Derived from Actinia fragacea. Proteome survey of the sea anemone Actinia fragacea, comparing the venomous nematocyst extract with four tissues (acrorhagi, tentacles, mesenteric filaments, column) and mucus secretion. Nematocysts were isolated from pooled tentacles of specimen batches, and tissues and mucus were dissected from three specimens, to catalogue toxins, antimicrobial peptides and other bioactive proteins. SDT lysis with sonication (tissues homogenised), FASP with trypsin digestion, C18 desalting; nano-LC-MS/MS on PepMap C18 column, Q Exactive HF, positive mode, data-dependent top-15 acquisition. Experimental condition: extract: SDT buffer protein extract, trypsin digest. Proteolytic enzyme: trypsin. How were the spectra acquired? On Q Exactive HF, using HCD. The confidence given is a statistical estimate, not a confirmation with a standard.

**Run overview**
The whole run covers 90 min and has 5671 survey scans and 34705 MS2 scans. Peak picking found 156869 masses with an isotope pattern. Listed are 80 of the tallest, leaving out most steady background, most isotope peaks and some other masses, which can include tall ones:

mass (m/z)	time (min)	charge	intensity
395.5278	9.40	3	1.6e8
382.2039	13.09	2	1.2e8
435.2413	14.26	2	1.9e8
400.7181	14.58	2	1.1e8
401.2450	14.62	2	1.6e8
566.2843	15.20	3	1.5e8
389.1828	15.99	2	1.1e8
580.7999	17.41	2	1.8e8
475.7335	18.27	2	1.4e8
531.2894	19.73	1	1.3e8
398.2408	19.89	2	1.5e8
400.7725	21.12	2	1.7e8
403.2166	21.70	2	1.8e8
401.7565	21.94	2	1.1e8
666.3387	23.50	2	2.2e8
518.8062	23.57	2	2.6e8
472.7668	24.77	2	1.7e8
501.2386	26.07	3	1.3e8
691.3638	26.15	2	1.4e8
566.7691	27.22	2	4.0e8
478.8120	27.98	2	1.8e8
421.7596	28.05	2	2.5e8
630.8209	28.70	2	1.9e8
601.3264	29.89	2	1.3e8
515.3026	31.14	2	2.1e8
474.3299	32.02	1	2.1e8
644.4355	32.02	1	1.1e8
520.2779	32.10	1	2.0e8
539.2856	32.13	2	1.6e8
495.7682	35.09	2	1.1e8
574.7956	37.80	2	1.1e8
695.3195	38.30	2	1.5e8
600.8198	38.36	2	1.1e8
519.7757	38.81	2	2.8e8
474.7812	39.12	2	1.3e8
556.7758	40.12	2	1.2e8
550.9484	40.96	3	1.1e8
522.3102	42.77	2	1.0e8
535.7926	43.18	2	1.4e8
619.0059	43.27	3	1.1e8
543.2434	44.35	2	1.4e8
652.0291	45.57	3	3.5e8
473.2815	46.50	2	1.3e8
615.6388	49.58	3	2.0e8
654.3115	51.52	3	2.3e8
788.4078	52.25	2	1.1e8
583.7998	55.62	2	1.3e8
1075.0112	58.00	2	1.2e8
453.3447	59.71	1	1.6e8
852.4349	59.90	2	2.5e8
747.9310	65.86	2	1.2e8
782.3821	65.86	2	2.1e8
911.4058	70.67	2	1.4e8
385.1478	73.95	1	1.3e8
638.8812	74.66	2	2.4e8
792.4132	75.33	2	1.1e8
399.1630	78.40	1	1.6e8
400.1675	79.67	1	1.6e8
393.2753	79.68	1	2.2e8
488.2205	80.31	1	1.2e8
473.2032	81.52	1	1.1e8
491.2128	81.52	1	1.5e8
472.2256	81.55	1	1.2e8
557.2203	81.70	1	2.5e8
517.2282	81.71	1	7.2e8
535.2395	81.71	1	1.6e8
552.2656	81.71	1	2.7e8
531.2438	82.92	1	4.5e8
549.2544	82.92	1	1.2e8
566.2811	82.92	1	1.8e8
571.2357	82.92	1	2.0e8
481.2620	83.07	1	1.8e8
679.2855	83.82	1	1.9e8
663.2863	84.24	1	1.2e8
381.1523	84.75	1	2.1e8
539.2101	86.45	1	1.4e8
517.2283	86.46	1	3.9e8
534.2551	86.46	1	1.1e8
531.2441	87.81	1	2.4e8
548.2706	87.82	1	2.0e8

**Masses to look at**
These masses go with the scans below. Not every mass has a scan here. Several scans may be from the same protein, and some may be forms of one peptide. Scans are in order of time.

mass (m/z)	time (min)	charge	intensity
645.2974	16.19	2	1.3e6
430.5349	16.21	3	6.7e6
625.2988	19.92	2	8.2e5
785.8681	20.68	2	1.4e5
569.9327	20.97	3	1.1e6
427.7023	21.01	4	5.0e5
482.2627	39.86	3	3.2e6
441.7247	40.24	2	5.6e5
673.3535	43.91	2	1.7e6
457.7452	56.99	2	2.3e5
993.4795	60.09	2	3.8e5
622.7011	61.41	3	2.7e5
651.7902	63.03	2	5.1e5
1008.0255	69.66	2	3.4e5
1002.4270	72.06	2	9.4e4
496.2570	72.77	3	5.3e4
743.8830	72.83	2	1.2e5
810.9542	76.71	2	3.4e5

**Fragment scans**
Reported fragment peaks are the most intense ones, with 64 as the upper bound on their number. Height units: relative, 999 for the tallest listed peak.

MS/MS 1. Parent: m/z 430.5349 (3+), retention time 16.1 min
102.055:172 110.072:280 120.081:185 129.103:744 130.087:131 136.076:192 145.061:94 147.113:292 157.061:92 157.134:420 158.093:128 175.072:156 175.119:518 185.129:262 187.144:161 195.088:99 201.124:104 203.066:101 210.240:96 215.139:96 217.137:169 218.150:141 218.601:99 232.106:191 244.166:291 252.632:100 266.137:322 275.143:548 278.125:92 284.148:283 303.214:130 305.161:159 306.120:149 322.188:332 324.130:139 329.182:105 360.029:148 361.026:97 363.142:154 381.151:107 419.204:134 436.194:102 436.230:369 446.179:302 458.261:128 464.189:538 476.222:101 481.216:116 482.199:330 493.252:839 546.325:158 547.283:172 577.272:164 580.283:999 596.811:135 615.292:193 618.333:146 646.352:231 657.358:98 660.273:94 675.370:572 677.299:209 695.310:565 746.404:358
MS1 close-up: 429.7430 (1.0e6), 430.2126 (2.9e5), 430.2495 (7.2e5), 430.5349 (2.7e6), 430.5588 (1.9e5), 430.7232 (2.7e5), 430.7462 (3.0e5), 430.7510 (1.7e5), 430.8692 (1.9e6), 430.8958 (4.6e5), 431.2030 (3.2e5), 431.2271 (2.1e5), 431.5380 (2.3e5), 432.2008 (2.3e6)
Fragment matches:
ion	m/z
a1	102.055
imm(H)	110.072
imm(F)	120.081
internal-SG	145.061
y1-NH3	158.093
internal-DS-CO	175.072
y1	175.119
internal-TI-CO	187.144
internal-GH	195.088
internal-DS	203.066
internal-TI	215.139
y2-NH3	305.161
b3-H2O	306.120
y2	322.188
b3	324.130
b4-H2O	363.142
b4	381.151
y3-NH3	419.204
y3	436.230
b5-H2O	464.189
y4-NH3	476.222
b5	482.199
y4	493.252
b6-H2O	577.272
y5	580.283
y6-H2O	677.299
y6	695.310
Leading candidate: EGHGTIDSGNFR - 99%

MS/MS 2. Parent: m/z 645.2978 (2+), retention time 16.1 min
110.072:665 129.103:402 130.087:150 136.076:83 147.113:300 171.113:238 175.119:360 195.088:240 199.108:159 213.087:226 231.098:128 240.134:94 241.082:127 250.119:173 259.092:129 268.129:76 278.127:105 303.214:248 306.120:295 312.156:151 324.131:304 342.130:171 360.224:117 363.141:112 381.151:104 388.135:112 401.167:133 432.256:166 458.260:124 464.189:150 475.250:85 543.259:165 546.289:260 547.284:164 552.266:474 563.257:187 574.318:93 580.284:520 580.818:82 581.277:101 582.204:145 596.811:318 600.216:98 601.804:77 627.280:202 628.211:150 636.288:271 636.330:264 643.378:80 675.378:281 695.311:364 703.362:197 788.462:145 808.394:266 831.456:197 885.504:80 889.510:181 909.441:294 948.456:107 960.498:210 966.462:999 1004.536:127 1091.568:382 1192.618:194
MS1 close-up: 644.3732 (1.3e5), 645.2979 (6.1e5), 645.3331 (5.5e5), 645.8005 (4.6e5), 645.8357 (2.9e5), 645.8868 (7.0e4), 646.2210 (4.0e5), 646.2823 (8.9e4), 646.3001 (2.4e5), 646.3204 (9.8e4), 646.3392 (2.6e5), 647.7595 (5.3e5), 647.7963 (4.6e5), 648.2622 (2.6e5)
The same neutral mass as scan 1, at another charge and at about the same time. The peaks in common include scan 1's b3, b4, y1, y5 and y6.
Fragment matches:
ion	m/z
imm(H)	110.072
y1	175.119
internal-GH	195.088
b3-H2O	306.120
b3	324.131
b4-H2O	363.141
b4	381.151
b5-H2O	464.189
y10-H2O++	543.259
y10++	552.266
y5-NH3	563.257
y5	580.284
prec-H2O++	636.288
y6	695.311
y7	808.394
y8	909.441
y9-H2O	948.456
y9	966.462
Leading candidate: EGHGTIDSGNFR - 99%
Likely co-fragmented peptide: ETVEKEVDNVK, charge 2, m/z 645.33; its peaks: y1 147.113, b2 231.098, y3 360.224, y4 475.250, y5 574.318, y6 703.362, y7 831.456, y8 960.498

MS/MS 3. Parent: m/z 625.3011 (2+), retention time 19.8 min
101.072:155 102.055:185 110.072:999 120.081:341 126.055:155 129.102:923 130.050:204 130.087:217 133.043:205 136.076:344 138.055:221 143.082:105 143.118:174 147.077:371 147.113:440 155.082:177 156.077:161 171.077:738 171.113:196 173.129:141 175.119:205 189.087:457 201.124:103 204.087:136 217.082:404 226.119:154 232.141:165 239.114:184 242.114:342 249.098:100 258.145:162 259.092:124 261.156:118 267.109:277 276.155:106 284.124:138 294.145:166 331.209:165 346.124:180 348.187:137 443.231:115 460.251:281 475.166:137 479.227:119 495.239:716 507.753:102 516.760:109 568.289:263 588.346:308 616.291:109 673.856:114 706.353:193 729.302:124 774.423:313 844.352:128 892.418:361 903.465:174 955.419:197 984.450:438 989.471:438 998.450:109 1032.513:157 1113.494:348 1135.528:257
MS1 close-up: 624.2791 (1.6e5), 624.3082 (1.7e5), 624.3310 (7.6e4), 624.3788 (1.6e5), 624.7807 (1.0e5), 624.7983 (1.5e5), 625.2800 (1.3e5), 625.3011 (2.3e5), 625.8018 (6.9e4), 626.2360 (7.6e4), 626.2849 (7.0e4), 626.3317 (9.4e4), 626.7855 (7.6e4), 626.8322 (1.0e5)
Fragment matches:
ion	m/z
imm(E)	102.055
y1	175.119
a2	189.087
b2	217.082
y2	232.141
y3	331.209
b3	346.124
y4	460.251
b4	475.166
y8-H2O++	507.753
y8++	516.760
y5	588.346
y6	774.423
y7	903.465
y8	1032.513
Leading candidate: SEEEWKEVGR as its M+1 isotope - 99%

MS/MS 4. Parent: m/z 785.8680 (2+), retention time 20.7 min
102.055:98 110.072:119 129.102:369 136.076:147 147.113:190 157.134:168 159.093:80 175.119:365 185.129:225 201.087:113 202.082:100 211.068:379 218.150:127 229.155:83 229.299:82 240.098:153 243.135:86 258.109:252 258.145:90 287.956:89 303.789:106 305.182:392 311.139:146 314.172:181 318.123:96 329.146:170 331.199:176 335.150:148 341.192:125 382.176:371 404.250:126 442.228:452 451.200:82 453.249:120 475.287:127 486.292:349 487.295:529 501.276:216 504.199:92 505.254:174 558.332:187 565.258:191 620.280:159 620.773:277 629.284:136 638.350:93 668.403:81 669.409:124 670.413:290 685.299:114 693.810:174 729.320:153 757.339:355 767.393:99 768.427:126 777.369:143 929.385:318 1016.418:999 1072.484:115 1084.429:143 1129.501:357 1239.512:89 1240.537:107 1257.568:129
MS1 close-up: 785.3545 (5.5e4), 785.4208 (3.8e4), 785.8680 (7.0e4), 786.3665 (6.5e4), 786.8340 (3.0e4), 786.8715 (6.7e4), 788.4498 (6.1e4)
Fragment matches:
ion	m/z
imm(E)	102.055
imm(H)	110.072
a2	157.134
y1	175.119
b2	185.129
internal-AE	201.087
internal-EQ-H2O	240.098
internal-EQ	258.109
internal-ISG	258.145
b3	314.172
y2-NH3	318.123
internal-AEQ	329.146
y2	335.150
b4	442.228
y4	505.254
y10++	565.258
y5	620.280
y11-NH3++	620.773
y11++	629.284
y12-NH3++	685.299
y12++	693.810
y13++	729.320
y6	757.339
y8	929.385
y9	1016.418
y10	1129.501
y11-NH3	1240.537
y11	1257.568
Leading candidate: IAEQISGDHDAVC(cam)R - 99%

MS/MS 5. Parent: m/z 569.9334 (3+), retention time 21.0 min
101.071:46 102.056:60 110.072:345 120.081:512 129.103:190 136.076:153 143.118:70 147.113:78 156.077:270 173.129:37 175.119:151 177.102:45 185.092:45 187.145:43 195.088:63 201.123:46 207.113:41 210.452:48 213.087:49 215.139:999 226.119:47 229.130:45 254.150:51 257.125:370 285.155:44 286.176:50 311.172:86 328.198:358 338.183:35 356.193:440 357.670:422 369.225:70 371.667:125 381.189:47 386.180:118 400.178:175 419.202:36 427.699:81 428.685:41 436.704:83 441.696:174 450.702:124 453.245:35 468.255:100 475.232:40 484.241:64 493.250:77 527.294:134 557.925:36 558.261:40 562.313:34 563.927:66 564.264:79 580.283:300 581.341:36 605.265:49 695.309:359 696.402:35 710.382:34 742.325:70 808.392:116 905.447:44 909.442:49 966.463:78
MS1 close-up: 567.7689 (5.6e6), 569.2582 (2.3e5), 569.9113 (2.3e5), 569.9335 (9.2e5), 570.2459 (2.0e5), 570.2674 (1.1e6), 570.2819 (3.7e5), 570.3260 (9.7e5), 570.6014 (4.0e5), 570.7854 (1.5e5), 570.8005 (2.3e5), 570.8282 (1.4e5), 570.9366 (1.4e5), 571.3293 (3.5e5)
Against scan 1, the neutral mass is about 418.20 Da heavier. The peaks in common include scan 1's y1, y4, y5 and y6. Shifted by that mass: scan 1's b3 to 742.325 (b6 here).
Fragment matches:
ion	m/z
imm(E)	102.056
imm(H)	110.072
imm(F)	120.081
y1	175.119
b6++	371.667
b7++	400.178
b3	419.202
b8-H2O++	441.696
b8++	450.702
y4	493.250
prec-H2O+++	563.927
prec-H2O+++ 13C	564.264
y5	580.283
b5	605.265
y6	695.309
b6	742.325
y7	808.392
y8	909.442
y9	966.463
Leading candidate: FDREGHGTIDSGNFR - 99%

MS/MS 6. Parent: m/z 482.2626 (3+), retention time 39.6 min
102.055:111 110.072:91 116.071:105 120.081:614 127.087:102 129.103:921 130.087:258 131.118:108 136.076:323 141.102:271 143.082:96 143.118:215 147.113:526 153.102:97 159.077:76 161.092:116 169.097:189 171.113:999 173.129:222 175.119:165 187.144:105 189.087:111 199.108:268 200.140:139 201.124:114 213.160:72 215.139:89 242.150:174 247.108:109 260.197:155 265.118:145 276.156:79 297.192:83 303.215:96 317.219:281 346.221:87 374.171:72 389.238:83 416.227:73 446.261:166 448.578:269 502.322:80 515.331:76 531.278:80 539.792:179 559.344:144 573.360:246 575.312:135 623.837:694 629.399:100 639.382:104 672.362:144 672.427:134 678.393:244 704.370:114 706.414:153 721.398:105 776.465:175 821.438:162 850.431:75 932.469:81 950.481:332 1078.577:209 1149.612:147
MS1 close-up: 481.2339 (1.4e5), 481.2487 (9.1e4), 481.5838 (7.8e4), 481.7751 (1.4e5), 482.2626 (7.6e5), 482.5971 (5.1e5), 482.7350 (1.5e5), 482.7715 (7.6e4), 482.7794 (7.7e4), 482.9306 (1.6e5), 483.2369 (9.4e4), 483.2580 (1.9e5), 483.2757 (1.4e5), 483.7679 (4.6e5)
Fragment matches:
ion	m/z
imm(E)	102.055
imm(F)	120.081
y1-H2O	129.103
y1-NH3	130.087
internal-PA-CO	141.102
y1	147.113
internal-PA	169.097
a2	171.113
b2	199.108
internal-AK	200.140
y2	260.197
internal-PAK	297.192
y3	317.219
y11+++	416.227
y4	446.261
y12+++	448.578
y9-NH3++	531.278
y9++	539.792
y5	559.344
y10++	575.312
y11++	623.837
y12++	672.362
y6	706.414
y7	821.438
y8-H2O	932.469
y8	950.481
y9	1078.577
y10	1149.612
Leading candidate: TPPAKEDFLEGLK - 99%

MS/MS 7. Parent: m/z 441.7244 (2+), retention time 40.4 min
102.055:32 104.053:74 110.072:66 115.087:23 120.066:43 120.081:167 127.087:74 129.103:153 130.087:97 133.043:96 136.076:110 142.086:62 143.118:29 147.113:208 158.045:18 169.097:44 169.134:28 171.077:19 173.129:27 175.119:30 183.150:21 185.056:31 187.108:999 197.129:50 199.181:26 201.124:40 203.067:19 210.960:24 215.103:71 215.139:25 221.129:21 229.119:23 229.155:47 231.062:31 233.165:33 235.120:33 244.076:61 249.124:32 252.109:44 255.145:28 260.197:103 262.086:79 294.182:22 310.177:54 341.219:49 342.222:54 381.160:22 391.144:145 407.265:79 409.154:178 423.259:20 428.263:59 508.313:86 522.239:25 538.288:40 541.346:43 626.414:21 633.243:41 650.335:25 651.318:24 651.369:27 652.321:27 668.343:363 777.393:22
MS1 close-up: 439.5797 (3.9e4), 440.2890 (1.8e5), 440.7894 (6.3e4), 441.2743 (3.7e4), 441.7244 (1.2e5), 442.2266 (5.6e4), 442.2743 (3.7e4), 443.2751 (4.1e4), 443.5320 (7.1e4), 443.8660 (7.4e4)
Fragment matches:
ion	m/z
imm(F)	120.081
y1-H2O	129.103
y1-NH3	130.087
imm(C(cam))	133.043
y1	147.113
a2	187.108
b2	215.103
internal-TF-CO	221.129
internal-C(cam)T-H2O	244.076
internal-TF	249.124
y2	260.197
internal-C(cam)T	262.086
internal-C(cam)TF-H2O	391.144
y3	407.265
internal-C(cam)TF	409.154
y4	508.313
internal-C(cam)TFL	522.239
y5-H2O	650.335
y5-NH3	651.318
y5	668.343
Leading candidate: DVC(cam)TFLK - 98%

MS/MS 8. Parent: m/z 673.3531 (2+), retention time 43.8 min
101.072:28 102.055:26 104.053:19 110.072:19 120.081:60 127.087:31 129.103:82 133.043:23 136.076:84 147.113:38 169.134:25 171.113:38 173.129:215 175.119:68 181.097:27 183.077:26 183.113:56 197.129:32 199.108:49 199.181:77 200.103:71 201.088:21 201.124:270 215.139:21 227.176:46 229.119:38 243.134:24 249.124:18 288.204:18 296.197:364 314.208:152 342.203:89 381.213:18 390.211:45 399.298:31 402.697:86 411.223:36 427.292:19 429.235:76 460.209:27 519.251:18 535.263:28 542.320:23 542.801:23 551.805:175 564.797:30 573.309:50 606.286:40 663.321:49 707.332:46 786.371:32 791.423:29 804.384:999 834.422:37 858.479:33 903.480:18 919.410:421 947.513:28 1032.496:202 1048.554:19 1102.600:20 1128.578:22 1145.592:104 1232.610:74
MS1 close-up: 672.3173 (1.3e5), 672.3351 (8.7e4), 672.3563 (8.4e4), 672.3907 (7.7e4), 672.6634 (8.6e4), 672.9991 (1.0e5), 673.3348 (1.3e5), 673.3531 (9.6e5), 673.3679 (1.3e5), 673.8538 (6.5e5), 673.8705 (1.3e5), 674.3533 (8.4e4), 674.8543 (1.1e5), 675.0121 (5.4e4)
Fragment matches:
ion	m/z
imm(Q)	101.072
imm(E)	102.055
internal-PT-CO	171.113
a2	173.129
y1	175.119
internal-PT-H2O	181.097
b2-H2O	183.113
internal-PT	199.108
internal-LL-CO	199.181
b2	201.124
internal-LL	227.176
internal-LD	229.119
b3-H2O	296.197
b3	314.208
internal-LLD	342.203
y3	390.211
a4	399.298
y7++	402.697
b4	427.292
internal-SLLD	429.235
y8++	460.209
y4	519.251
b5	542.320
y5	606.286
y6	707.332
y7-H2O	786.371
y7	804.384
y8	919.410
y9	1032.496
y10	1145.592
y11	1232.610
Leading candidate: ISLLDPTSESQR - 99%

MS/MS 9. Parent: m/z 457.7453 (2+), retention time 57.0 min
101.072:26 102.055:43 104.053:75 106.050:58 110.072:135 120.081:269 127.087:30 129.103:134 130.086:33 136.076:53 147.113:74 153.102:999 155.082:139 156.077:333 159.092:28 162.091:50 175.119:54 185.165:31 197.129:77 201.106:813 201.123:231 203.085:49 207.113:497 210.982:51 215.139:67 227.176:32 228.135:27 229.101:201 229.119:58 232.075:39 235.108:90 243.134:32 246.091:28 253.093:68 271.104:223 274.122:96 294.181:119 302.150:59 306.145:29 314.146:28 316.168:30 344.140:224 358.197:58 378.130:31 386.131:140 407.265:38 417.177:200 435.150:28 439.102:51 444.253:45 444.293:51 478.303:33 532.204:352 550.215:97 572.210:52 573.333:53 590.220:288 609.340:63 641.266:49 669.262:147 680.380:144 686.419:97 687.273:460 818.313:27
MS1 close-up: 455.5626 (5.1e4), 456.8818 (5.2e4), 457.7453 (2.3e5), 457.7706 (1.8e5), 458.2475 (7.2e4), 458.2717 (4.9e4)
Fragment matches:
ion	m/z
imm(M)	104.053
imm(F)	120.081
y1-H2O	129.103
y1-NH3	130.086
y1	147.113
a2	207.113
b2	235.108
y2	294.181
b3	306.145
y3	407.265
y4	478.303
y5	609.340
y6	680.380
Leading candidate: SFAMALFK - 99%

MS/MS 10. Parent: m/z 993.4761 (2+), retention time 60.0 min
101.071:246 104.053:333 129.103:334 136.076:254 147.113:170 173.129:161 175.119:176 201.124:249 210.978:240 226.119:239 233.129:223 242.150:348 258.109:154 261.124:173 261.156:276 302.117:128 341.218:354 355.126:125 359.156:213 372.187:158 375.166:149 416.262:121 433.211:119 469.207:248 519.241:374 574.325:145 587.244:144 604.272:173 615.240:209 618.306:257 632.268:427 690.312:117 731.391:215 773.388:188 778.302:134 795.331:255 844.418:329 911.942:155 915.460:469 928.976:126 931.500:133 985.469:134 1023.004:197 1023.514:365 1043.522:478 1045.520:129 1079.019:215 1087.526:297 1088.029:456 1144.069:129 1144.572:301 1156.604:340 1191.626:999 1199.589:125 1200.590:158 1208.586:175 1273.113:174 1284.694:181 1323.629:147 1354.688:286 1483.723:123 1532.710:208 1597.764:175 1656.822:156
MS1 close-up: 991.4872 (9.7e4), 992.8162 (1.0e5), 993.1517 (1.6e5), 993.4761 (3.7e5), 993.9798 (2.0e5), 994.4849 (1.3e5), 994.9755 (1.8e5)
Fragment matches:
ion	m/z
imm(Q)	101.071
y1-H2O	129.103
imm(Y)	136.076
y1	147.113
a2	233.129
b2	261.124
y2	261.156
y3-H2O	372.187
internal-PQNE	469.207
y4	519.241
internal-PYSLL	574.325
a5	604.272
b5-NH3	615.240
y5	618.306
b5	632.268
y6	731.391
b6-NH3	778.302
b6	795.331
y15++	911.942
y8	931.500
y10	1191.626
y11	1354.688
y12	1483.723
y13	1597.764
Leading candidate: YPQNEYPYSLLVEENK - 99%

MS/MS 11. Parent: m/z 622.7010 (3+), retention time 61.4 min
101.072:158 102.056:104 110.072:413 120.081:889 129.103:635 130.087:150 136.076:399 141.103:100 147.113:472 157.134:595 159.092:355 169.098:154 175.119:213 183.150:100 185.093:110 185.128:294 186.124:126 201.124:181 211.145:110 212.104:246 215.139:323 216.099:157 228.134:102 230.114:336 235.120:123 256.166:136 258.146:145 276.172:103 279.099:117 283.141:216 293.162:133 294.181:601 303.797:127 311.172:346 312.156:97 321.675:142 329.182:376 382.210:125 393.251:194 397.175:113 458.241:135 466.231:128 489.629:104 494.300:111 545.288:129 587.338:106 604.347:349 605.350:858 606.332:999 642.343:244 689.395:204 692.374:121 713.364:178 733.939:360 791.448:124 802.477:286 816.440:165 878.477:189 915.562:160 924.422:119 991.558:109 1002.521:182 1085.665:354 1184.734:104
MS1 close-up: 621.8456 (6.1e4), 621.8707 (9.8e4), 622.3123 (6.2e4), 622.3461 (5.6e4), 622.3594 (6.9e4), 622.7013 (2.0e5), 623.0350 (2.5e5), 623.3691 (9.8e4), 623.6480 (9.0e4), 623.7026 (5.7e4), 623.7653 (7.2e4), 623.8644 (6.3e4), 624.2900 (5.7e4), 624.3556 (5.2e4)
Fragment matches:
ion	m/z
imm(E)	102.056
a2	157.134
y1	175.119
b2	185.128
b4-H2O	382.210
y6	689.395
y14++	733.939
y7	802.477
y8	915.562
y10	1085.665
y11	1184.734
Leading candidate: ALTNPANVGLLLSEGIKR - 90%

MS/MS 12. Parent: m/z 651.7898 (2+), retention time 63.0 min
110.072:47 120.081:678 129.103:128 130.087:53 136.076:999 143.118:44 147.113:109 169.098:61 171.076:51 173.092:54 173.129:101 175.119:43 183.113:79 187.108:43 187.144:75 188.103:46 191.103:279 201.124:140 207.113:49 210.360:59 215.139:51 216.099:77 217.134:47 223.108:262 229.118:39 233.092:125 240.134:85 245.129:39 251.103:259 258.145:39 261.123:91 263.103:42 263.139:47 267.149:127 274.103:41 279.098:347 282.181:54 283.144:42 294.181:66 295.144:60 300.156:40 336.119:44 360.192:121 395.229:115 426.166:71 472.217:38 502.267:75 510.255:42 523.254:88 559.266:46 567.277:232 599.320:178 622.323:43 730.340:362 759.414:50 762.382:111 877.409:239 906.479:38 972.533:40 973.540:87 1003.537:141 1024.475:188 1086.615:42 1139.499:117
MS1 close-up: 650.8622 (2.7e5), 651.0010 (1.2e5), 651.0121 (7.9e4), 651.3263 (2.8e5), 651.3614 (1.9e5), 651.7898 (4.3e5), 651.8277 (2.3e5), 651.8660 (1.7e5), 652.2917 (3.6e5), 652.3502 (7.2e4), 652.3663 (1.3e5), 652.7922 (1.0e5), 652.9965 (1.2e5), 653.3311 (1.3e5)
Fragment matches:
ion	m/z
imm(F)	120.081
y1-H2O	129.103
y1-NH3	130.087
imm(Y)	136.076
y1	147.113
a2	251.103
internal-DF	263.103
internal-FF-CO	267.149
internal-GDT	274.103
b2	279.098
y2	294.181
internal-FF	295.144
internal-YGD	336.119
y3	395.229
b3	426.166
y4	510.255
y5	567.277
y6	730.340
y7	877.409
y8	1024.475
y9	1139.499
Leading candidate: YDFFYGDTFK - 99%

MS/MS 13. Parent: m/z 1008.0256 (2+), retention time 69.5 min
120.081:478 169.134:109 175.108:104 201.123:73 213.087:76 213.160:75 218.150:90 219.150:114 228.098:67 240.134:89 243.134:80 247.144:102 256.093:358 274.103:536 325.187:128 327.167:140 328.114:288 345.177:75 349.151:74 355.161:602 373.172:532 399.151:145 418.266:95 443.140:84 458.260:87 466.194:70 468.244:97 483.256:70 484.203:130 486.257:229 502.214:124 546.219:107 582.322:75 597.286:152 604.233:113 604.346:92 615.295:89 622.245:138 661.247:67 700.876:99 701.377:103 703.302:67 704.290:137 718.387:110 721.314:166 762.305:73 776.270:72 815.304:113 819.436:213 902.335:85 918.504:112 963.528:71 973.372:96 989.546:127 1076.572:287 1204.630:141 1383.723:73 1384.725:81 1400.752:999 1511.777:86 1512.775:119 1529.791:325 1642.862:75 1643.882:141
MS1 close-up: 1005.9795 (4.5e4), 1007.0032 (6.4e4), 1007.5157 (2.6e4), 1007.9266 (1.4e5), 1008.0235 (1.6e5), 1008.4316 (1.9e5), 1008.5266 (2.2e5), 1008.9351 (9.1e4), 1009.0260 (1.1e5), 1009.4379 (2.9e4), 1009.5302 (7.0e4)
Fragment matches:
ion	m/z
y2-NH3	201.123
internal-VI	213.160
y2	218.150
internal-IE	243.134
b3-H2O	256.093
b3	274.103
internal-PVQ	325.187
a4	345.177
b4-H2O	355.161
b4	373.172
y4	418.266
a5	458.260
b5-H2O	468.244
internal-PVQSA	483.256
b5	486.257
internal-PVQSAV	582.322
b6-H2O	597.286
y5	604.346
b6	615.295
y13++	700.876
y13++ 13C	701.377
y6	718.387
y7	819.436
y8	918.504
y9	989.546
y10	1076.572
y11	1204.630
y13-NH3	1383.723
y13-NH3 13C	1384.725
y13	1400.752
y14-H2O	1511.777
y14-NH3	1512.775
y14	1529.791
Leading candidate: DGTVIEPVQSAVTNWSIAK - 75%; or something unlisted - 25%

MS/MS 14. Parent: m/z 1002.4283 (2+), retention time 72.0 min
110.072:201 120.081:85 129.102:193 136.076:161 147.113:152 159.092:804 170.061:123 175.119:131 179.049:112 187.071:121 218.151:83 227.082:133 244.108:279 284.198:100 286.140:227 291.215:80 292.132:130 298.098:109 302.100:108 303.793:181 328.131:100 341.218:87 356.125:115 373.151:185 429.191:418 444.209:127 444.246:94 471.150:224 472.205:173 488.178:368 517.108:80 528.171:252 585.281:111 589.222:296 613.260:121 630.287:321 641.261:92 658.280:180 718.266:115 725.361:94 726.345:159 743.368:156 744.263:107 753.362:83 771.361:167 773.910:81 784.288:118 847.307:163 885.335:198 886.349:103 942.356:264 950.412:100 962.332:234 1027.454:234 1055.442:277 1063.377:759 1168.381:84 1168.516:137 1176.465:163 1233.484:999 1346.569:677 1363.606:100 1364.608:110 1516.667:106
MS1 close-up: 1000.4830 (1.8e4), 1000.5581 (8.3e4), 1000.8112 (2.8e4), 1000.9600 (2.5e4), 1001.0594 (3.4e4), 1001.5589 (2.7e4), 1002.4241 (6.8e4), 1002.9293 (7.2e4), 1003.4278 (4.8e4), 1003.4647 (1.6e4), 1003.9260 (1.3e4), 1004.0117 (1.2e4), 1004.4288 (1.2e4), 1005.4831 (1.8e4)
Fragment matches:
ion	m/z
imm(H)	110.072
imm(W)	159.092
y1	179.049
internal-GE	187.071
b2	244.108
internal-GLL	284.198
internal-DGL	286.140
y2	292.132
internal-C(cam)H	298.098
internal-GED	302.100
internal-GLLG	341.218
b3	373.151
y3	429.191
b4	488.178
y4	589.222
a6	630.287
b6	658.280
y5	718.266
a7	743.368
b7-H2O	753.362
b7	771.361
y6	847.307
y7	962.332
y8	1063.377
y9	1176.465
y10	1233.484
y11	1346.569
y13	1516.667
Leading candidate: WGEDGLLGITDEEC(cam)HLC(cam) - 99%

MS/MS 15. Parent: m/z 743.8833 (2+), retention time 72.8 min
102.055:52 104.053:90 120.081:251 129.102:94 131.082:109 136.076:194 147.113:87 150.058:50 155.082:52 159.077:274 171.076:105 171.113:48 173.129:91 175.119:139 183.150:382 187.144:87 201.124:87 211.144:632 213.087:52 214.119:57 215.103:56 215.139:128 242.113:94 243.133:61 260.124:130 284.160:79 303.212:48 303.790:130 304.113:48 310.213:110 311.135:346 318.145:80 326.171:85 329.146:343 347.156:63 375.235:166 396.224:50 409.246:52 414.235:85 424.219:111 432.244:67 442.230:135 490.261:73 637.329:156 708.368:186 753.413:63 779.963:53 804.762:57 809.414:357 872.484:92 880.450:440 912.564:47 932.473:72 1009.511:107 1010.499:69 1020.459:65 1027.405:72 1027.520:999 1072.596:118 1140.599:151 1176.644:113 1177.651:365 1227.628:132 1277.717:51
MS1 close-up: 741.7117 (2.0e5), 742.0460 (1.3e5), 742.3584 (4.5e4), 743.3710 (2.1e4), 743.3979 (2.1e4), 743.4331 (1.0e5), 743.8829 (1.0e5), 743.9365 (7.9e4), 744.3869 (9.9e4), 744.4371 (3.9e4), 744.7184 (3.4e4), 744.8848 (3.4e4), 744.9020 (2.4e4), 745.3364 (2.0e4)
Fragment matches:
ion	m/z
imm(F)	120.081
a2	131.082
b2	159.077
internal-SI-CO	173.129
y1	175.119
internal-SI	201.124
b3-H2O	242.113
b3	260.124
b4-H2O	329.146
b4	347.156
y3	375.235
b5-H2O	442.230
y4	490.261
y5	637.329
y6	708.368
y7	809.414
y8	880.450
y9-H2O	1009.511
y9-NH3	1010.499
y9	1027.520
y10	1140.599
y11	1227.628
Leading candidate: SATSIFATAFDLSR - 99%

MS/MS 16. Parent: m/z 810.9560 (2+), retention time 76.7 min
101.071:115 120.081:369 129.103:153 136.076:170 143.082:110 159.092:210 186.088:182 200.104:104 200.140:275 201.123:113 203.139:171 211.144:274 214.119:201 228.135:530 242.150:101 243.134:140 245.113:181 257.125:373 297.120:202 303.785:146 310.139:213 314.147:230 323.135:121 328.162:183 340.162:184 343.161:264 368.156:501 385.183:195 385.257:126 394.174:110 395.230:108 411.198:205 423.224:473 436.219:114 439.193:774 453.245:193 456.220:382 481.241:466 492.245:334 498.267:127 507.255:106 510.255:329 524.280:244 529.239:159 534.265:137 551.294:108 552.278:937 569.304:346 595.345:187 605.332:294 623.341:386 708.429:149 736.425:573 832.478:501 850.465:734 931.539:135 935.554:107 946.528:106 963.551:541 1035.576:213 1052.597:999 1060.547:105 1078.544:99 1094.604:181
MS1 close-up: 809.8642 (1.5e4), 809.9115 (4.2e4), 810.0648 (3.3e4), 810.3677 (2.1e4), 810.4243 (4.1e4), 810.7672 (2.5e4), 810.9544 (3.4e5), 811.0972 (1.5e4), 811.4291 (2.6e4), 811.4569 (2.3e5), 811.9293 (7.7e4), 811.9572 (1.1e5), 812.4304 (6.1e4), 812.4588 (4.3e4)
Fragment matches:
ion	m/z
b2	143.082
internal-AGA	200.104
y2	203.139
internal-GAL	242.150
b3	257.125
internal-PPD	310.139
internal-ANAG	314.147
b4	328.162
b5-NH3	368.156
b5	385.183
internal-LPPD	423.224
b6-NH3	439.193
b6	456.220
internal-PPDLS	510.255
b7-H2O	551.294
b7-NH3	552.278
b7	569.304
internal-PPDLSL	623.341
y10-NH3	1035.576
y10	1052.597
b12-H2O	1060.547
b12	1078.544
Leading candidate: AANAGALPPDLSLINLA - 99%

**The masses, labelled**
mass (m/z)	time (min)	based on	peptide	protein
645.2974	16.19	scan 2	EGHGTIDSGNFR	Myosin-2 essential light chain-like (A0A6P8J4P7)
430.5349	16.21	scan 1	EGHGTIDSGNFR	Myosin-2 essential light chain-like (A0A6P8J4P7)
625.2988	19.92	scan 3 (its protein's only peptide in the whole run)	SEEEWKEVGR as its M+1 isotope	Deoxynucleoside triphosphate triphosphohydrolase SAMHD1-like isoform X1 (A0A6P8I5Y8) (rests on one peptide)
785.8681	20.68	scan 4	IAEQISGDHDAVC(cam)R	Acetylserotonin O-methyltransferase (A0A6P8J235)
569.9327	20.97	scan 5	FDREGHGTIDSGNFR	Myosin-2 essential light chain-like (A0A6P8J4P7)
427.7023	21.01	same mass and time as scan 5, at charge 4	FDREGHGTIDSGNFR	Myosin-2 essential light chain-like (A0A6P8J4P7)
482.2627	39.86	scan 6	TPPAKEDFLEGLK	Myosin-2 essential light chain-like (A0A6P8J4P7)
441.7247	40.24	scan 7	DVC(cam)TFLK	Cytochrome c1, heme protein, mitochondrial (A0A6P8HN16)
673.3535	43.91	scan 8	ISLLDPTSESQR	Uncharacterized protein YMR196W-like isoform X1 (A0A6P8HXD4)
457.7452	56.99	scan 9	SFAMALFK	Very long-chain specific acyl-CoA dehydrogenase, mitochondrial (A0A6P8HV19)
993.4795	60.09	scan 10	YPQNEYPYSLLVEENK	Uncharacterized protein YMR196W-like isoform X1 (A0A6P8HXD4)
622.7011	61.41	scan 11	ALTNPANVGLLLSEGIKR	Very long-chain specific acyl-CoA dehydrogenase, mitochondrial (A0A6P8HV19)
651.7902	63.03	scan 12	YDFFYGDTFK	Uncharacterized protein YMR196W-like isoform X1 (A0A6P8HXD4)
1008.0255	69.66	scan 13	DGTVIEPVQSAVTNWSIAK (uncertain)	-
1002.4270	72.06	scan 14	WGEDGLLGITDEEC(cam)HLC(cam)	Uncharacterized protein YMR196W-like isoform X1 (A0A6P8HXD4)
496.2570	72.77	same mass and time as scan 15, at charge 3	SATSIFATAFDLSR	Acetylserotonin O-methyltransferase (A0A6P8J235)
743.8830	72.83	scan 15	SATSIFATAFDLSR	Acetylserotonin O-methyltransferase (A0A6P8J235)
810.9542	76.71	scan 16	AANAGALPPDLSLINLA	Cytochrome c1, heme protein, mitochondrial (A0A6P8HN16)

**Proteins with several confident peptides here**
- Scans 1, 2, 5 and 6: 3 peptides of Myosin-2 essential light chain-like (LOC116306524, A0A6P8J4P7, Actinia tenebrosa). These scans cover residues 77-89 and 91-105 of its 148 residues.
- Scans 4 and 15: 2 peptides of Acetylserotonin O-methyltransferase (LOC116307473, A0A6P8J235, Actinia tenebrosa). These scans cover residues 48-61 and 165-178 of its 350 residues.
- Scans 7 and 16: 2 peptides of Cytochrome c1, heme protein, mitochondrial (LOC116293115, A0A6P8HN16, Actinia tenebrosa). These scans cover residues 168-184 and 250-256 of its 308 residues.
- Scans 8, 10, 12 and 14: 4 peptides of Uncharacterized protein YMR196W-like isoform X1 (LOC116293963, A0A6P8HXD4, Actinia tenebrosa). These scans cover residues 105-121, 174-189, 736-747 and 843-852 of its 941 residues.
- Scans 9 and 11: 2 peptides of Very long-chain specific acyl-CoA dehydrogenase, mitochondrial (LOC116295518, A0A6P8HV19, Actinia tenebrosa). These scans cover residues 54-61 and 472-489 of its 635 residues.